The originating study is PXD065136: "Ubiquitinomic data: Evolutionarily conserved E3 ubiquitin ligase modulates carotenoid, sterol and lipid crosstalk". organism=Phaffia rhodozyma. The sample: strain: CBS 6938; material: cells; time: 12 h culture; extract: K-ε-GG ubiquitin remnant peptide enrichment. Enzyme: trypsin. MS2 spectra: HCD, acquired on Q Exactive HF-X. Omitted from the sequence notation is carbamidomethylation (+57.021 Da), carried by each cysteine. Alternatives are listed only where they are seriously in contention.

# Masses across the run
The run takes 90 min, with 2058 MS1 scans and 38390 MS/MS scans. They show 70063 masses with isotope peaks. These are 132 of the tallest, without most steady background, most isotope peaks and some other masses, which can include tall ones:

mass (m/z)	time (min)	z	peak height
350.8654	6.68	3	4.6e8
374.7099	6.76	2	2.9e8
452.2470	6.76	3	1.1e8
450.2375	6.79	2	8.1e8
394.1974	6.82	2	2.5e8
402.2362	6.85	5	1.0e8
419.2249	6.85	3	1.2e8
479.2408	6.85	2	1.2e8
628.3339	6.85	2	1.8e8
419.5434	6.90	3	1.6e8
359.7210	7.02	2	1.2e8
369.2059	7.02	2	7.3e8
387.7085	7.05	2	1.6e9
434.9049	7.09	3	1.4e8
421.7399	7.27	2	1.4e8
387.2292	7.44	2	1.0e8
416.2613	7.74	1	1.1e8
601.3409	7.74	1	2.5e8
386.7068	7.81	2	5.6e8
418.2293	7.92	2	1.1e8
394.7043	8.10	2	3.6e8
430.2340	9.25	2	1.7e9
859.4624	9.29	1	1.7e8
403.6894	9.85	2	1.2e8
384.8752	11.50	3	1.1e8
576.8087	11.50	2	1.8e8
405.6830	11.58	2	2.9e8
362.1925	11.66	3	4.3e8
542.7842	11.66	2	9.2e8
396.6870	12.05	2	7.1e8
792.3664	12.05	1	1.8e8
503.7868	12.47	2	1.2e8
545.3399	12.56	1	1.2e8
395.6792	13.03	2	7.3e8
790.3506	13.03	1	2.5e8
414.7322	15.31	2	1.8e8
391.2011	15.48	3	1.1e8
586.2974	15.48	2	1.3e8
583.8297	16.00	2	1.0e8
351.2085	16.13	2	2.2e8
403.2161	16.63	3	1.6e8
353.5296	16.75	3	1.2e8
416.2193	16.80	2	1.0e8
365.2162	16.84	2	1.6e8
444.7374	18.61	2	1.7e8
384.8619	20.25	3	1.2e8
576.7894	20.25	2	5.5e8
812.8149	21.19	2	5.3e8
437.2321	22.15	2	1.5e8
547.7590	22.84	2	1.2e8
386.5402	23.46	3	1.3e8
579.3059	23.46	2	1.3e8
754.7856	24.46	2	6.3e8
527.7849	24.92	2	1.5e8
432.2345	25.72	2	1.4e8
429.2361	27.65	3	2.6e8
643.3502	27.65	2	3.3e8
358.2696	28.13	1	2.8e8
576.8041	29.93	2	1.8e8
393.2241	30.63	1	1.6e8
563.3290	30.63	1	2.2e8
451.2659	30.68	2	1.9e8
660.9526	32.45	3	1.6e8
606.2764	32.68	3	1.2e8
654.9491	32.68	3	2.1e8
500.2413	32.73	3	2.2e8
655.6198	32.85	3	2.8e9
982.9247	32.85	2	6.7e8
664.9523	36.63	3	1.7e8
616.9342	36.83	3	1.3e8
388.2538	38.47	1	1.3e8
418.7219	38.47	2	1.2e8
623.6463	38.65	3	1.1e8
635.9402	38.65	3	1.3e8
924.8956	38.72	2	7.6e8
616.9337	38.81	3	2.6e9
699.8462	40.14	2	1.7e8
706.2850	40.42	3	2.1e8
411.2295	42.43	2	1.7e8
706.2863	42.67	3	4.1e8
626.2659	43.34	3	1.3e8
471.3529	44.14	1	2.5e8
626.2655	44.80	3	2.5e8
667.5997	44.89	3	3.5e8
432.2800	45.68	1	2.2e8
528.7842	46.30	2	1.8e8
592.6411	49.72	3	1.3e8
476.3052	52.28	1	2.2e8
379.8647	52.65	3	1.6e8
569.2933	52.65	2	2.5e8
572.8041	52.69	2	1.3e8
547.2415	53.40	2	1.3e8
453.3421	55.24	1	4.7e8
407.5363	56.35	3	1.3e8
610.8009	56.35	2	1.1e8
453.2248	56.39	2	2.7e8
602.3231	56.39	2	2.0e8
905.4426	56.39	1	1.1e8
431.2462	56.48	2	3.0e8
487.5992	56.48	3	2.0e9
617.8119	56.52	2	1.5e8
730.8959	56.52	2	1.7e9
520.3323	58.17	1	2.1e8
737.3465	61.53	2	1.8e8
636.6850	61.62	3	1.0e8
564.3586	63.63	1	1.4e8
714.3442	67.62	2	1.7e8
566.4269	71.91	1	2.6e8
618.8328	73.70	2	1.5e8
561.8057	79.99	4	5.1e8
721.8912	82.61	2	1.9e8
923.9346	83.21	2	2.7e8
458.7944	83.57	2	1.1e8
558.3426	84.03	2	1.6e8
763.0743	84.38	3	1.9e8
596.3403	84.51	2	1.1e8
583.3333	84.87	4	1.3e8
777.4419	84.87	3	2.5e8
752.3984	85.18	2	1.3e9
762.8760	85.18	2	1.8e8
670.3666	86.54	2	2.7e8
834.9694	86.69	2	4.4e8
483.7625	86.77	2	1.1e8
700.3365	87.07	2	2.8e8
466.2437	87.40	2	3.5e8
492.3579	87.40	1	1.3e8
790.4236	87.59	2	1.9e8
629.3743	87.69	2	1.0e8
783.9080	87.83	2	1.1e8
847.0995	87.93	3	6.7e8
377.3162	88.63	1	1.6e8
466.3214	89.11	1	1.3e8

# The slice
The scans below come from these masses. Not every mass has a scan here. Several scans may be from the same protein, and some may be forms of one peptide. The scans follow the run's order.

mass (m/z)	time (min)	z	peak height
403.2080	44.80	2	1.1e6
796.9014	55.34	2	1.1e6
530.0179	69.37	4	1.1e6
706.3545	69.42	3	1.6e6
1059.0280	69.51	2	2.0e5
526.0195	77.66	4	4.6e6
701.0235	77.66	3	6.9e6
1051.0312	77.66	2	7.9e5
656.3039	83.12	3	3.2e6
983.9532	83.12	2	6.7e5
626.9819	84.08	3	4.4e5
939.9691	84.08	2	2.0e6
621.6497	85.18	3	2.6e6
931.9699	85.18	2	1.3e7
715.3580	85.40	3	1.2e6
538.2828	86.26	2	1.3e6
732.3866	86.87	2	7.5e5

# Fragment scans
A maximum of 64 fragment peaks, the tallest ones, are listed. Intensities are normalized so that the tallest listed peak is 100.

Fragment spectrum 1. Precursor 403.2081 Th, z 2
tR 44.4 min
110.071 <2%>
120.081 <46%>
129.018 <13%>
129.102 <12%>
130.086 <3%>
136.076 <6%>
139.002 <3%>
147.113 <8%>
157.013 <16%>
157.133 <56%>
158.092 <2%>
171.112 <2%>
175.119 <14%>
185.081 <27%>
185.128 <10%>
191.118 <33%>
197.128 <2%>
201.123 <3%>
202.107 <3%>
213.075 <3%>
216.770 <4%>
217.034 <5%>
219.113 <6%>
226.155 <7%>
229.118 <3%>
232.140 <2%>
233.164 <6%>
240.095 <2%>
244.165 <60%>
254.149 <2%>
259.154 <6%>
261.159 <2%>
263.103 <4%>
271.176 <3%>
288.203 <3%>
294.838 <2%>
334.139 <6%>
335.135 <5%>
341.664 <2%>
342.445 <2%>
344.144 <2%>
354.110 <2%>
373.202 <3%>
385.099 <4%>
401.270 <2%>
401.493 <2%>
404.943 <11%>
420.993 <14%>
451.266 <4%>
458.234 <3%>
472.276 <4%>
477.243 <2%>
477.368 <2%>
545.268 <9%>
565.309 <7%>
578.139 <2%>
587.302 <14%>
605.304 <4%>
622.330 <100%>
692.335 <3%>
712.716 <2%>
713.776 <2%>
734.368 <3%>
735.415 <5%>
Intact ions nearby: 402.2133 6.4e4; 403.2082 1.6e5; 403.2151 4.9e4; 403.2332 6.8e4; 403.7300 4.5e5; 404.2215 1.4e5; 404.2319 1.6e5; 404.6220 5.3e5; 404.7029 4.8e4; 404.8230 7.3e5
Candidate peptides:
- AFDLDPK (confidence 0.95)
From: Serine hydroxymethyltransferase (A0A0F7SJC7, Phaffia rhodozyma)
Assignments: imm(F) at 120.081 | y1-H2O at 129.102 | y1-NH3 at 130.086 | y1 at 147.113 | a2 at 191.118 | b2 at 219.113 | y2-H2O at 226.155 | y2 at 244.165 | b3 at 334.139 | internal-DLD at 344.144 | y4 at 472.276 | y5 at 587.302 | y6 at 734.368

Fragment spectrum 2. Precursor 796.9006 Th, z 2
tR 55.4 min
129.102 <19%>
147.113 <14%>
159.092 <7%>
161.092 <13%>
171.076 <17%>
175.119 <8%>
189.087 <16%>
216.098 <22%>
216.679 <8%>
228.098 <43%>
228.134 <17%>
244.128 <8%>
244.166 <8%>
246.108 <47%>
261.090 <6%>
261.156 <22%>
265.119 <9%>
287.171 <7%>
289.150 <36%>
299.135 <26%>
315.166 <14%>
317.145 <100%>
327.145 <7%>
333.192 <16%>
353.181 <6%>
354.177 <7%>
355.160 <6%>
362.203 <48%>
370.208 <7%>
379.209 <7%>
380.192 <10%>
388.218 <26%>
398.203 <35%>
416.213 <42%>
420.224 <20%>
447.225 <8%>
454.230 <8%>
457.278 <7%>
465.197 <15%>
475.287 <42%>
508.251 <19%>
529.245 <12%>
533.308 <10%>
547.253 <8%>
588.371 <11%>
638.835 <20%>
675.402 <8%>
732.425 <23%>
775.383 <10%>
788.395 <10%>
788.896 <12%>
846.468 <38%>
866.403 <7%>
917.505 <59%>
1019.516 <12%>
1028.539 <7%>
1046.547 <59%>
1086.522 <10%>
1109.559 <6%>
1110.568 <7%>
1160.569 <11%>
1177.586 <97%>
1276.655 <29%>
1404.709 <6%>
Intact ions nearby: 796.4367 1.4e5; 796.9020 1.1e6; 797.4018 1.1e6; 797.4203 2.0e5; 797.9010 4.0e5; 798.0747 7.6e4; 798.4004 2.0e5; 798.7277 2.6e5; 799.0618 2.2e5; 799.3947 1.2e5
Candidate peptides:
- TSGAVMEANGSILTNK (confidence 0.99)
From: Serine hydroxymethyltransferase (A0A0F7SJC7, Phaffia rhodozyma)
Assignments: y1-H2O at 129.102 | y1 at 147.113 | a2 at 161.092 | b2-H2O at 171.076 | b2 at 189.087 | internal-TN at 216.098 | b3-H2O at 228.098 | internal-GAV at 228.134 | y2-NH3 at 244.128 | b3 at 246.108 | internal-ME at 261.090 | y2 at 261.156 | a4 at 289.150 | b4-H2O at 299.135 | internal-SGAV at 315.166 | b4 at 317.145 | y3 at 362.203 | a5 at 388.218 | b5-H2O at 398.203 | b5 at 416.213 | y4-H2O at 457.278 | y4 at 475.287 | b6-H2O at 529.245 | b6 at 547.253 | y5 at 588.371 | y12++ at 638.835 | y6 at 675.402 | y7 at 732.425 | y8 at 846.468 | y9 at 917.505 | y10-H2O at 1028.539 | y10 at 1046.547 | y11-NH3 at 1160.569 | y11 at 1177.586 | y12 at 1276.655 | y14 at 1404.709

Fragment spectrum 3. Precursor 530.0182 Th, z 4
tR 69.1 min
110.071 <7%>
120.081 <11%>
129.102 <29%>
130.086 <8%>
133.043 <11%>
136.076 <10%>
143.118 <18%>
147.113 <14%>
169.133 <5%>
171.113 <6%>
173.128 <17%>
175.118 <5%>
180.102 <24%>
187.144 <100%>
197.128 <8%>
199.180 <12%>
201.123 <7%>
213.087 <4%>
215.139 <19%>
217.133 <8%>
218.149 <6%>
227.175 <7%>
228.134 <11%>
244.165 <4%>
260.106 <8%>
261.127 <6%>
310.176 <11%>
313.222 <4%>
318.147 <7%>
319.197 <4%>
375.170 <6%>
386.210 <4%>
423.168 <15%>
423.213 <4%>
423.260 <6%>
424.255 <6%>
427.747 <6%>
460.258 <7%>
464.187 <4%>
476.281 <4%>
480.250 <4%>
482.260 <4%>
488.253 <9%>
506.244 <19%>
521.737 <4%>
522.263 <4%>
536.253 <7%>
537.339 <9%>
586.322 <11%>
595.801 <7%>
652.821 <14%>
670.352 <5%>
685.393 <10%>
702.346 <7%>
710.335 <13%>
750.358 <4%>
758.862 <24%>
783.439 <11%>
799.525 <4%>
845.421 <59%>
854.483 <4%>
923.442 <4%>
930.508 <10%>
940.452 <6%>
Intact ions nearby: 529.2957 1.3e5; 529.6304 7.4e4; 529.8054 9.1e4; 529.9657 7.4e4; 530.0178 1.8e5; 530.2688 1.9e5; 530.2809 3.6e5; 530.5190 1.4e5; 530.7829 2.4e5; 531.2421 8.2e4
Candidate peptides:
- LM[Oxidation]GLGLPDGGHLTHGYYTAK (confidence 0.99)
From: Serine hydroxymethyltransferase (A0A0F7SJC7, Phaffia rhodozyma)
Assignments: imm(H) at 110.071 | y1-H2O at 129.102 | y1-NH3 at 130.086 | imm(Y) at 136.076 | y1 at 147.113 | b2-CH4SO at 197.128 | y2-NH3 at 201.123 | y2 at 218.149 | internal-GLG at 228.134 | b2 at 261.127 | b3 at 318.147 | y3 at 319.197 | internal-M[Oxidation]GLG at 375.170 | b5-CH4SO at 424.255 | a5 at 460.258 | internal-PDGGH at 464.187 | y4 at 482.260 | b5 at 488.253 | y14+++ at 506.244 | b6-CH4SO at 537.339 | y10++ at 595.801 | y12++ at 652.821 | y6 at 702.346 | y13++ at 710.335 | y14++ at 758.862 | y8 at 940.452

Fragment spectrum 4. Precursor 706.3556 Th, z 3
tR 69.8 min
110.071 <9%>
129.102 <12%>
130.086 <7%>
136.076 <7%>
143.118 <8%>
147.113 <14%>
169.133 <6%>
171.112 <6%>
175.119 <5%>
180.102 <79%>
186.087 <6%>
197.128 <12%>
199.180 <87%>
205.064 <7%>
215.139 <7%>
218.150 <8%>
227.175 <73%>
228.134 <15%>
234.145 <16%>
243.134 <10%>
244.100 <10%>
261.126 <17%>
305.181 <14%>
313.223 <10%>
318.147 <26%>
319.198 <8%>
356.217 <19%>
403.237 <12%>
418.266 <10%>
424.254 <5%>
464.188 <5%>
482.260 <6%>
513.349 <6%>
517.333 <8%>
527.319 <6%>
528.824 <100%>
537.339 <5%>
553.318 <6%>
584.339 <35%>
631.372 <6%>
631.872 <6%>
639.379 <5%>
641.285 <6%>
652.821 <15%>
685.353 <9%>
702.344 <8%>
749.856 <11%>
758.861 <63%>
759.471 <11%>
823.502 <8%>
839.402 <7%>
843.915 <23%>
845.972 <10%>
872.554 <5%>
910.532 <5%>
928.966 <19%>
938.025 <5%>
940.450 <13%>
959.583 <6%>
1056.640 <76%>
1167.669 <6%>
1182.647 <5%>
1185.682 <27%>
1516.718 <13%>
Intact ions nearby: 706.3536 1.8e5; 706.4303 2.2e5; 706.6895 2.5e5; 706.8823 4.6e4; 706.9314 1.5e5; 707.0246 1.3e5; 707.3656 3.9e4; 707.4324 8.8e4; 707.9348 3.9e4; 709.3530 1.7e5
Same neutral mass as scan 3, in a different charge state. The peaks in common include scan 3's y1, y2, y3, y4, y6, y8, y12++ and y14++.
Candidate peptides:
- LM[Oxidation]GLGLPDGGHLTHGYYTAK (confidence 0.99)
From: Serine hydroxymethyltransferase (A0A0F7SJC7, Phaffia rhodozyma)
Assignments: imm(H) at 110.071 | y1-H2O at 129.102 | y1-NH3 at 130.086 | imm(Y) at 136.076 | y1 at 147.113 | b2-CH4SO at 197.128 | y2 at 218.150 | internal-GLG at 228.134 | b2 at 261.126 | b3 at 318.147 | y3 at 319.198 | b5-CH4SO at 424.254 | internal-PDGGH at 464.188 | y4 at 482.260 | b6-CH4SO at 537.339 | y12++ at 652.821 | y6 at 702.344 | y14-H2O++ at 749.856 | y14++ at 758.861 | y7 at 839.402 | y16++ at 843.915 | y18++ at 928.966 | y8 at 940.450 | y14 at 1516.718

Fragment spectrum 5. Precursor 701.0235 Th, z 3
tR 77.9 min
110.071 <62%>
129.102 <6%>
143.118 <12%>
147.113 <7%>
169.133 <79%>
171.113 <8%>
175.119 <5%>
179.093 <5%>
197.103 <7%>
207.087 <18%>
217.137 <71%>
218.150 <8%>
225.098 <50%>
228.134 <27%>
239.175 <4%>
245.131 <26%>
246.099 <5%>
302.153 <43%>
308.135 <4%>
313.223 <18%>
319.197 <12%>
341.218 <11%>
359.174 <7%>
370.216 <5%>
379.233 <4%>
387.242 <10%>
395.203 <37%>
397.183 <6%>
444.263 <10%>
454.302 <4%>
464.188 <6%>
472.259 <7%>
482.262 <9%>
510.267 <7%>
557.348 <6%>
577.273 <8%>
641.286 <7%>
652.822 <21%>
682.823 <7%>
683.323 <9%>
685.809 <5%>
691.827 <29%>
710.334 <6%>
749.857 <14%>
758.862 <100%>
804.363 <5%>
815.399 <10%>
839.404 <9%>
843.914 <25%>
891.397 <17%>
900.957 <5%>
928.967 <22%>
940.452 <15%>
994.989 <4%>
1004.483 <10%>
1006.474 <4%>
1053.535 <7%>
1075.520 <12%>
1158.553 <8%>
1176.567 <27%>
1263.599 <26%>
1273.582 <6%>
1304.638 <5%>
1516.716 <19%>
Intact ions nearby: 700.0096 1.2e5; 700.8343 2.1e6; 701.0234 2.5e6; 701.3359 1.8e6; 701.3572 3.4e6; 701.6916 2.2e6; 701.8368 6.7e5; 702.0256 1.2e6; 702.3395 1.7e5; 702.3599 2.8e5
Relative to scan 3, this peptide measures about 16.00 Da lighter. Recurring here: scan 3's y1, y2, y3, y4, y8, y12++, y13++ and y14++. Moved by the same mass: scan 3's b2 to 245.131, b3 to 302.153, b5 to 472.259.
Candidate peptides:
- LMGLGLPDGGHLTHGYYTAK (confidence 0.99)
From: Serine hydroxymethyltransferase (A0A0F7SJC7, Phaffia rhodozyma)
Assignments: imm(H) at 110.071 | y1-H2O at 129.102 | internal-GL-CO at 143.118 | y1 at 147.113 | internal-GL at 171.113 | a2 at 217.137 | y2 at 218.150 | internal-GLG at 228.134 | b2 at 245.131 | b3 at 302.153 | y3 at 319.197 | internal-GLGL at 341.218 | internal-MGLG at 359.174 | a5 at 444.263 | internal-PDGGH at 464.188 | b5 at 472.259 | y4 at 482.262 | internal-PDGGHL at 577.273 | y12++ at 652.822 | y13++ at 710.334 | y14-H2O++ at 749.857 | y14++ at 758.862 | y15++ at 815.399 | y7 at 839.404 | y16++ at 843.914 | y18++ at 928.967 | y8 at 940.452 | y9 at 1053.535 | y12 at 1304.638 | y14 at 1516.716

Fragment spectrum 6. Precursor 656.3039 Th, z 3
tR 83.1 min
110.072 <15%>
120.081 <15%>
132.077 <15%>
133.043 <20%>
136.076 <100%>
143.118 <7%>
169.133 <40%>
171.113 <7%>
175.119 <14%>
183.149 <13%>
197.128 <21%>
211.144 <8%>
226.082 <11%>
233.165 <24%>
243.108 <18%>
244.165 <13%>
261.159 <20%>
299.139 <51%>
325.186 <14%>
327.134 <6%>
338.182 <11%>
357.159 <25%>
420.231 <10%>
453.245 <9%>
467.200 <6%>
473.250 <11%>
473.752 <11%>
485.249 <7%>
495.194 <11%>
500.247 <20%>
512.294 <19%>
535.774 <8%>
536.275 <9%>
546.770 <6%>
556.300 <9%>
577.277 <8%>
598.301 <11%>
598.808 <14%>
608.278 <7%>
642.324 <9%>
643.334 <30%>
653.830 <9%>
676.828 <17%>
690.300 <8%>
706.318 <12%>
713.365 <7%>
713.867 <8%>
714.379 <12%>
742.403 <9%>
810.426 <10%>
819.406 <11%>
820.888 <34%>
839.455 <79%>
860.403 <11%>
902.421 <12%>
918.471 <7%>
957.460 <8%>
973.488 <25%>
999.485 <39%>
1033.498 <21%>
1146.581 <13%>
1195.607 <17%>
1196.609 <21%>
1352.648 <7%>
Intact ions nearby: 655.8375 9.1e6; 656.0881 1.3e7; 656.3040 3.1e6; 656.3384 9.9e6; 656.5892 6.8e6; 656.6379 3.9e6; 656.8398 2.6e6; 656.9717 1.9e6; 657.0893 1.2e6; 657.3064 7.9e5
Candidate peptides:
- YYGGNEHIDVLEELCR (confidence 0.99)
From: Serine hydroxymethyltransferase (A0A0F7SJC7, Phaffia rhodozyma)
Assignments: imm(H) at 110.072 | imm(C(cam)) at 133.043 | imm(Y) at 136.076 | y1 at 175.119 | a2 at 299.139 | b2 at 327.134 | y4 at 577.277 | y10++ at 642.324 | y5 at 706.318 | y6 at 819.406 | y14++ at 820.888 | y15++ at 902.421 | y7 at 918.471 | y8 at 1033.498 | y9 at 1146.581
Probably mixed in: LGINFHQYPINQPVCPVMSHIR, charge 4, m/z 655.84; its peaks: b2 at 171.113 | y4 at 512.294 | y5 at 643.334 | y6 at 742.403 | b7 at 810.426 | y7 at 839.455 | b8 at 973.488 | y8 at 999.485 | y10 at 1195.607

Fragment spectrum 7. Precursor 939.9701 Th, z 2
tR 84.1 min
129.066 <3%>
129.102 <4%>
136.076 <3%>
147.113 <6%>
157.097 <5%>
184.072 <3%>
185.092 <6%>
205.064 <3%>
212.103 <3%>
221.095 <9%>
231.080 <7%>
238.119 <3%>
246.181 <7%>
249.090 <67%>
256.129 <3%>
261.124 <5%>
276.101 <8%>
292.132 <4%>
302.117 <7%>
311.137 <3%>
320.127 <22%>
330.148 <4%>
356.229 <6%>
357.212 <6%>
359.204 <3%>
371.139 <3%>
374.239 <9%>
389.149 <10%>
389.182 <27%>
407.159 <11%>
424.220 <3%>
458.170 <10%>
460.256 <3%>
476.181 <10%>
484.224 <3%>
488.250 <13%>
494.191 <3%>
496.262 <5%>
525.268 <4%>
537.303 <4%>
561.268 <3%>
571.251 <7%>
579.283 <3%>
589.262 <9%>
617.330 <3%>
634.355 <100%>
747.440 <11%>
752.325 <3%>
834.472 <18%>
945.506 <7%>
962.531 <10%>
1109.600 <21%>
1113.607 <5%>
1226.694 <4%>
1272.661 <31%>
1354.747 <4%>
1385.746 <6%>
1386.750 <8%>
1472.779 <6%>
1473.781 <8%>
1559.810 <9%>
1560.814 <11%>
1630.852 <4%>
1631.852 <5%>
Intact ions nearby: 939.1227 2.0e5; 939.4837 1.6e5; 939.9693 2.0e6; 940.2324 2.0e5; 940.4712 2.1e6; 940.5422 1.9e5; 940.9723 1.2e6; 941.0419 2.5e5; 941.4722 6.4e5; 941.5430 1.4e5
Candidate peptides:
- M[Oxidation]TASSIYFQSLPYQVK (confidence 0.99)
From: Serine hydroxymethyltransferase (A0A0F7SJC7, Phaffia rhodozyma)
Assignments: y1-H2O at 129.102 | imm(Y) at 136.076 | y1 at 147.113 | b2-CH4SO at 185.092 | a2 at 221.095 | b2-H2O at 231.080 | y2 at 246.181 | b2 at 249.090 | b3-CH4SO at 256.129 | internal-PY at 261.124 | a3 at 292.132 | b3-H2O at 302.117 | internal-YF at 311.137 | b3 at 320.127 | y3-H2O at 356.229 | y3-NH3 at 357.212 | y3 at 374.239 | b4-H2O at 389.149 | internal-PYQ at 389.182 | b4 at 407.159 | internal-IYF at 424.220 | b5-H2O at 476.181 | internal-PYQV at 488.250 | b5 at 494.191 | y4 at 537.303 | b6-H2O at 589.262 | y5-NH3 at 617.330 | y5 at 634.355 | y6 at 747.440 | b7-H2O at 752.325 | y7 at 834.472 | y8-NH3 at 945.506 | y8 at 962.531 | y9 at 1109.600 | y10 at 1272.661 | y11 at 1385.746 | y11 isotope at 1386.750 | y12 at 1472.779 | y12 isotope at 1473.781 | y13 at 1559.810 | y13 isotope at 1560.814 | y14 at 1630.852 | y14 isotope at 1631.852

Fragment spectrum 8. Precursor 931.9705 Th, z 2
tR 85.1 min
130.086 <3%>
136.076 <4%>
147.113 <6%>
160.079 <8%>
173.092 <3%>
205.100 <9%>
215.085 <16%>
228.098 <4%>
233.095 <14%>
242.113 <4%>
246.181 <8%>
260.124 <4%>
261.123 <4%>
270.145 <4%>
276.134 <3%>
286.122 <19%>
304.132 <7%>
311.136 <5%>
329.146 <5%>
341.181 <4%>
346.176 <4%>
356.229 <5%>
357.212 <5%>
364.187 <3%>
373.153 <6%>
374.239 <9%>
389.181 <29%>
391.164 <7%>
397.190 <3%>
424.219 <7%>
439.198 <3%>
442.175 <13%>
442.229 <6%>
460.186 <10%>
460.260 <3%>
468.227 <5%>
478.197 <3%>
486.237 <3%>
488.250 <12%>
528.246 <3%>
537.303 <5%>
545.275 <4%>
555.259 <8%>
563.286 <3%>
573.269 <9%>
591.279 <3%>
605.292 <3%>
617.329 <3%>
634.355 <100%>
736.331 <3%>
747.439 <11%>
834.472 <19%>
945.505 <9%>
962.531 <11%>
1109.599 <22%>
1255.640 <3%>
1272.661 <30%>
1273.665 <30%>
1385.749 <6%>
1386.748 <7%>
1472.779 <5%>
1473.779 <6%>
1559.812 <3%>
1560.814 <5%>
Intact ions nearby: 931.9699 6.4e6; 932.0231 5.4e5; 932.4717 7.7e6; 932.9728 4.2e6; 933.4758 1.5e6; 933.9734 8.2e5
Against scan 7, the neutral mass is about 16.00 Da lighter. Shared peaks include that scan's y6, y7, y8, y9, y10, y11, y12 and y13. Moved by the same mass: scan 7's b2 to 233.095, b3 to 304.132, b4 to 391.164, b5 to 478.197.
Candidate peptides:
- MTASSIYFQSLPYQVK (confidence 0.99)
From: Serine hydroxymethyltransferase (A0A0F7SJC7, Phaffia rhodozyma)
Assignments: y1-NH3 at 130.086 | imm(Y) at 136.076 | y1 at 147.113 | internal-TA at 173.092 | a2 at 205.100 | b2-H2O at 215.085 | b2 at 233.095 | internal-TAS-H2O at 242.113 | y2 at 246.181 | internal-TAS at 260.124 | internal-PY at 261.123 | a3 at 276.134 | b3-H2O at 286.122 | b3 at 304.132 | internal-SIY-H2O at 346.176 | y3-H2O at 356.229 | y3-NH3 at 357.212 | internal-SIY at 364.187 | b4-H2O at 373.153 | y3 at 374.239 | internal-PYQ at 389.181 | b4 at 391.164 | internal-YFQ at 439.198 | b5-H2O at 460.186 | b5 at 478.197 | internal-PYQV at 488.250 | y4 at 537.303 | a6 at 563.286 | b6-H2O at 573.269 | b6 at 591.279 | y5-NH3 at 617.329 | y5 at 634.355 | b7-H2O at 736.331 | y6 at 747.439 | y7 at 834.472 | y8-NH3 at 945.505 | y8 at 962.531 | y9 at 1109.599 | y10-NH3 at 1255.640 | y10 at 1272.661 | y10 isotope at 1273.665 | y11 at 1385.749 | y11 isotope at 1386.748 | y12 at 1472.779 | y12 isotope at 1473.779 | y13 at 1559.812 | y13 isotope at 1560.814

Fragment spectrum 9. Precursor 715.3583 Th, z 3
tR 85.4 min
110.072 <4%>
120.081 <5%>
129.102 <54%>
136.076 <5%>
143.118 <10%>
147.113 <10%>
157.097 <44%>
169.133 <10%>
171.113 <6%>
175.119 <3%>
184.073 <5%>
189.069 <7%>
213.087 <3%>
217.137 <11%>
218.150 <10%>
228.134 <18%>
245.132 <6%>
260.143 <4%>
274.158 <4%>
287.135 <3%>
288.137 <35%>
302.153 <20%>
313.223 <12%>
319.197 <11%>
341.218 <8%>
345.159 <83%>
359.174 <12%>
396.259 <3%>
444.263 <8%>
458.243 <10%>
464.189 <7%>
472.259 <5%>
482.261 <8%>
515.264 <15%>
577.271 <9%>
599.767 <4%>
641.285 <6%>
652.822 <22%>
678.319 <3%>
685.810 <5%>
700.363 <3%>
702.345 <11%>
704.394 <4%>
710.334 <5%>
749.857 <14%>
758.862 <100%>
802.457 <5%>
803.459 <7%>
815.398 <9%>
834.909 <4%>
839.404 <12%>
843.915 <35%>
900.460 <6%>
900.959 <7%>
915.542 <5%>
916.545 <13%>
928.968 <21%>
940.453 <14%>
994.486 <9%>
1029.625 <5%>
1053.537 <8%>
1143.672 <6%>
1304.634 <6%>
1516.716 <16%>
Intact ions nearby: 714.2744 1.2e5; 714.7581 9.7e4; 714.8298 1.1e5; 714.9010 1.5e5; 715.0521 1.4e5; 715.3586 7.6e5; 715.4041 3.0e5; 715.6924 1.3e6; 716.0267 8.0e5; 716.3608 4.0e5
Relative to scan 5, the neutral mass is about 43.00 Da heavier. Recurring here: scan 5's y12, y12++, y13++, y14, y14++, y15++, y16++ and y18++. Shifted by that mass: scan 5's b2 to 288.137, b3 to 345.159, b5 to 515.264.
Candidate peptides:
- [Carbamyl]-LMGLGLPDGGHLTHGYYTAK (confidence 0.90)
From: Serine hydroxymethyltransferase (A0A0F7SJC7, Phaffia rhodozyma)
Assignments: imm(H) at 110.072 | a1 at 129.102 | imm(Y) at 136.076 | internal-GL-CO at 143.118 | y1 at 147.113 | b1 at 157.097 | internal-GL at 171.113 | internal-MG at 189.069 | internal-PD at 213.087 | y2 at 218.150 | internal-GLG at 228.134 | a2 at 260.143 | b2 at 288.137 | internal-MGL at 302.153 | y3 at 319.197 | internal-GLGL at 341.218 | b3 at 345.159 | internal-MGLG at 359.174 | b4 at 458.243 | internal-PDGGH at 464.189 | y4 at 482.261 | b5 at 515.264 | internal-PDGGHL at 577.271 | y12++ at 652.822 | y6 at 702.345 | y13++ at 710.334 | y14-H2O++ at 749.857 | y14++ at 758.862 | y15++ at 815.398 | y16-H2O++ at 834.909 | y7 at 839.404 | y16++ at 843.915 | y17++ at 900.460 | y17++ isotope at 900.959 | y18++ at 928.968 | y8 at 940.453 | y19++ at 994.486 | y9 at 1053.537 | y12 at 1304.634 | y14 at 1516.716

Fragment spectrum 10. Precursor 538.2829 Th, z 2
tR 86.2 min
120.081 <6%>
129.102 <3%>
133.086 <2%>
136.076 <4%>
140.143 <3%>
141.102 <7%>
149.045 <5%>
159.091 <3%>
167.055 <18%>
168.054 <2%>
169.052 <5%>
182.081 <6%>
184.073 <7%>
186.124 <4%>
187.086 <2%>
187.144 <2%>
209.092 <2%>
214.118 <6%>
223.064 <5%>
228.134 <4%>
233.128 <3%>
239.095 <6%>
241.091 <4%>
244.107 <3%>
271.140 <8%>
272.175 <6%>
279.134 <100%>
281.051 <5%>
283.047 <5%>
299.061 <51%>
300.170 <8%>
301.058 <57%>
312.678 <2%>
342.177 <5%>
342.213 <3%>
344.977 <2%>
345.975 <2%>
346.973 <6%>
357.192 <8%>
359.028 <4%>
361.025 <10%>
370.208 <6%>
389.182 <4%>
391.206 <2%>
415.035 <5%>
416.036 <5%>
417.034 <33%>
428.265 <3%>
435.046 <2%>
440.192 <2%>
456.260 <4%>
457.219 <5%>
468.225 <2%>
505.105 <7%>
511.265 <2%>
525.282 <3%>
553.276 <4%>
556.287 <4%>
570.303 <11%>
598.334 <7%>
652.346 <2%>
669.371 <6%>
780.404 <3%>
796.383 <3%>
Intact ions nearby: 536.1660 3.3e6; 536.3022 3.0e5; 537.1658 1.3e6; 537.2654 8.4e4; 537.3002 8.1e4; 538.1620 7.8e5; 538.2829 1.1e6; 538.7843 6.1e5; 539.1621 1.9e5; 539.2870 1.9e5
Candidate peptides:
- IWGVNVQPY (confidence 0.99)
From: Serine hydroxymethyltransferase (A0A0F7SJC7, Phaffia rhodozyma)
Assignments: imm(Y) at 136.076 | imm(W) at 159.091 | y1 at 182.081 | internal-GVN at 271.140 | a2 at 272.175 | y2 at 279.134 | b2 at 300.170 | internal-NVQ at 342.177 | b3 at 357.192 | internal-GVNV at 370.208 | y3-H2O at 389.182 | a4 at 428.265 | b4 at 456.260 | internal-WGVN at 457.219 | b5-NH3 at 553.276 | b5 at 570.303 | b6-NH3 at 652.346 | b6 at 669.371 | b7-NH3 at 780.404

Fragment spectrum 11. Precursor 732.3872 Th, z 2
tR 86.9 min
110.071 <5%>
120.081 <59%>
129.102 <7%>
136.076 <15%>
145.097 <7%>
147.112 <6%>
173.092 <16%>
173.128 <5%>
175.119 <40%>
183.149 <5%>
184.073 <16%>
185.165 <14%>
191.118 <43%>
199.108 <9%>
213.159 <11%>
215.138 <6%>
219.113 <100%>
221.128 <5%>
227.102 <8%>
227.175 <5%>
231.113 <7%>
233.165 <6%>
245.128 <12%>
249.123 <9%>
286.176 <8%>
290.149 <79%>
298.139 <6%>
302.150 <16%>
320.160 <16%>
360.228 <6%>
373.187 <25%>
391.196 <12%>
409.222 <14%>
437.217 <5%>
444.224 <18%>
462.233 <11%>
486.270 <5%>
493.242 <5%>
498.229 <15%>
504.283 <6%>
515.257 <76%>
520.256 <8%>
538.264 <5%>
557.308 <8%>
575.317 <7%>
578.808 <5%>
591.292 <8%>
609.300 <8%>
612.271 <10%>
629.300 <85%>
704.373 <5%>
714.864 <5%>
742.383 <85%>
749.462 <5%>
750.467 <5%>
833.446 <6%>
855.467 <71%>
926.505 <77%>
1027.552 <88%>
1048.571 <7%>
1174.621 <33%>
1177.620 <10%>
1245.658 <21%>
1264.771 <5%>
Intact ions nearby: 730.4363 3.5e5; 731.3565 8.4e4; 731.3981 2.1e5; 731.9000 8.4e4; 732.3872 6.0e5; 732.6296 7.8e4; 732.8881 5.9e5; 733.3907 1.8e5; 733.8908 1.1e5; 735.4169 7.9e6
Candidate peptides:
- FAAFTALLNPQDR (confidence 0.99)
From: Serine hydroxymethyltransferase (A0A0F7SJC7, Phaffia rhodozyma)
Assignments: imm(F) at 120.081 | internal-TA-CO at 145.097 | internal-TA at 173.092 | y1 at 175.119 | a2 at 191.118 | b2 at 219.113 | internal-FT-CO at 221.128 | internal-LL at 227.175 | internal-FT-H2O at 231.113 | internal-FT at 249.123 | internal-TAL at 286.176 | b3 at 290.149 | internal-AFT-H2O at 302.150 | internal-AFT at 320.160 | internal-AAFT at 391.196 | a4 at 409.222 | b4 at 437.217 | y4-NH3 at 498.229 | y4 at 515.257 | b5-H2O at 520.256 | b5 at 538.264 | y10-H2O++ at 578.808 | b6-H2O at 591.292 | b6 at 609.300 | y5-NH3 at 612.271 | y5 at 629.300 | b7-H2O at 704.373 | y6 at 742.383 | y7 at 855.467 | y8 at 926.505 | y9 at 1027.552 | b11 at 1174.621 | y11 at 1245.658

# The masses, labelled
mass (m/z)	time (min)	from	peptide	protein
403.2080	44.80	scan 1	AFDLDPK	Serine hydroxymethyltransferase (A0A0F7SJC7)
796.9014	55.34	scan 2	TSGAVMEANGSILTNK	Serine hydroxymethyltransferase (A0A0F7SJC7)
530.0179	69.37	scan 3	LM[Oxidation]GLGLPDGGHLTHGYYTAK	Serine hydroxymethyltransferase (A0A0F7SJC7)
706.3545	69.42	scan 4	LM[Oxidation]GLGLPDGGHLTHGYYTAK	Serine hydroxymethyltransferase (A0A0F7SJC7)
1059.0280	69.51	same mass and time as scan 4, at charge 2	LM[Oxidation]GLGLPDGGHLTHGYYTAK	Serine hydroxymethyltransferase (A0A0F7SJC7)
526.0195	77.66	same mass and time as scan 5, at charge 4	LMGLGLPDGGHLTHGYYTAK	Serine hydroxymethyltransferase (A0A0F7SJC7)
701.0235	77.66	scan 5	LMGLGLPDGGHLTHGYYTAK	Serine hydroxymethyltransferase (A0A0F7SJC7)
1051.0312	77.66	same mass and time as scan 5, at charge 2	LMGLGLPDGGHLTHGYYTAK	Serine hydroxymethyltransferase (A0A0F7SJC7)
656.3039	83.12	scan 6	YYGGNEHIDVLEELCR	Serine hydroxymethyltransferase (A0A0F7SJC7)
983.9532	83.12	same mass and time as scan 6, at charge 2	YYGGNEHIDVLEELCR	Serine hydroxymethyltransferase (A0A0F7SJC7)
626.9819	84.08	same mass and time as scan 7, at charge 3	M[Oxidation]TASSIYFQSLPYQVK	Serine hydroxymethyltransferase (A0A0F7SJC7)
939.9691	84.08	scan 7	M[Oxidation]TASSIYFQSLPYQVK	Serine hydroxymethyltransferase (A0A0F7SJC7)
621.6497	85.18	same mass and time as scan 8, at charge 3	MTASSIYFQSLPYQVK	Serine hydroxymethyltransferase (A0A0F7SJC7)
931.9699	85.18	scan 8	MTASSIYFQSLPYQVK	Serine hydroxymethyltransferase (A0A0F7SJC7)
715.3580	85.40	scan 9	[Carbamyl]-LMGLGLPDGGHLTHGYYTAK	Serine hydroxymethyltransferase (A0A0F7SJC7)
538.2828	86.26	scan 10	IWGVNVQPY	Serine hydroxymethyltransferase (A0A0F7SJC7)
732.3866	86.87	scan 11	FAAFTALLNPQDR	Serine hydroxymethyltransferase (A0A0F7SJC7)

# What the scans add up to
- Scans 1, 2, 3, 4, 5, 6, 7, 8, 9, 10 and 11: 7 peptides of Serine hydroxymethyltransferase (A0A0F7SJC7, Phaffia rhodozyma). These scans cover residues 82-97, 107-122, 128-143, 150-182 and 185-200 of its 507 residues.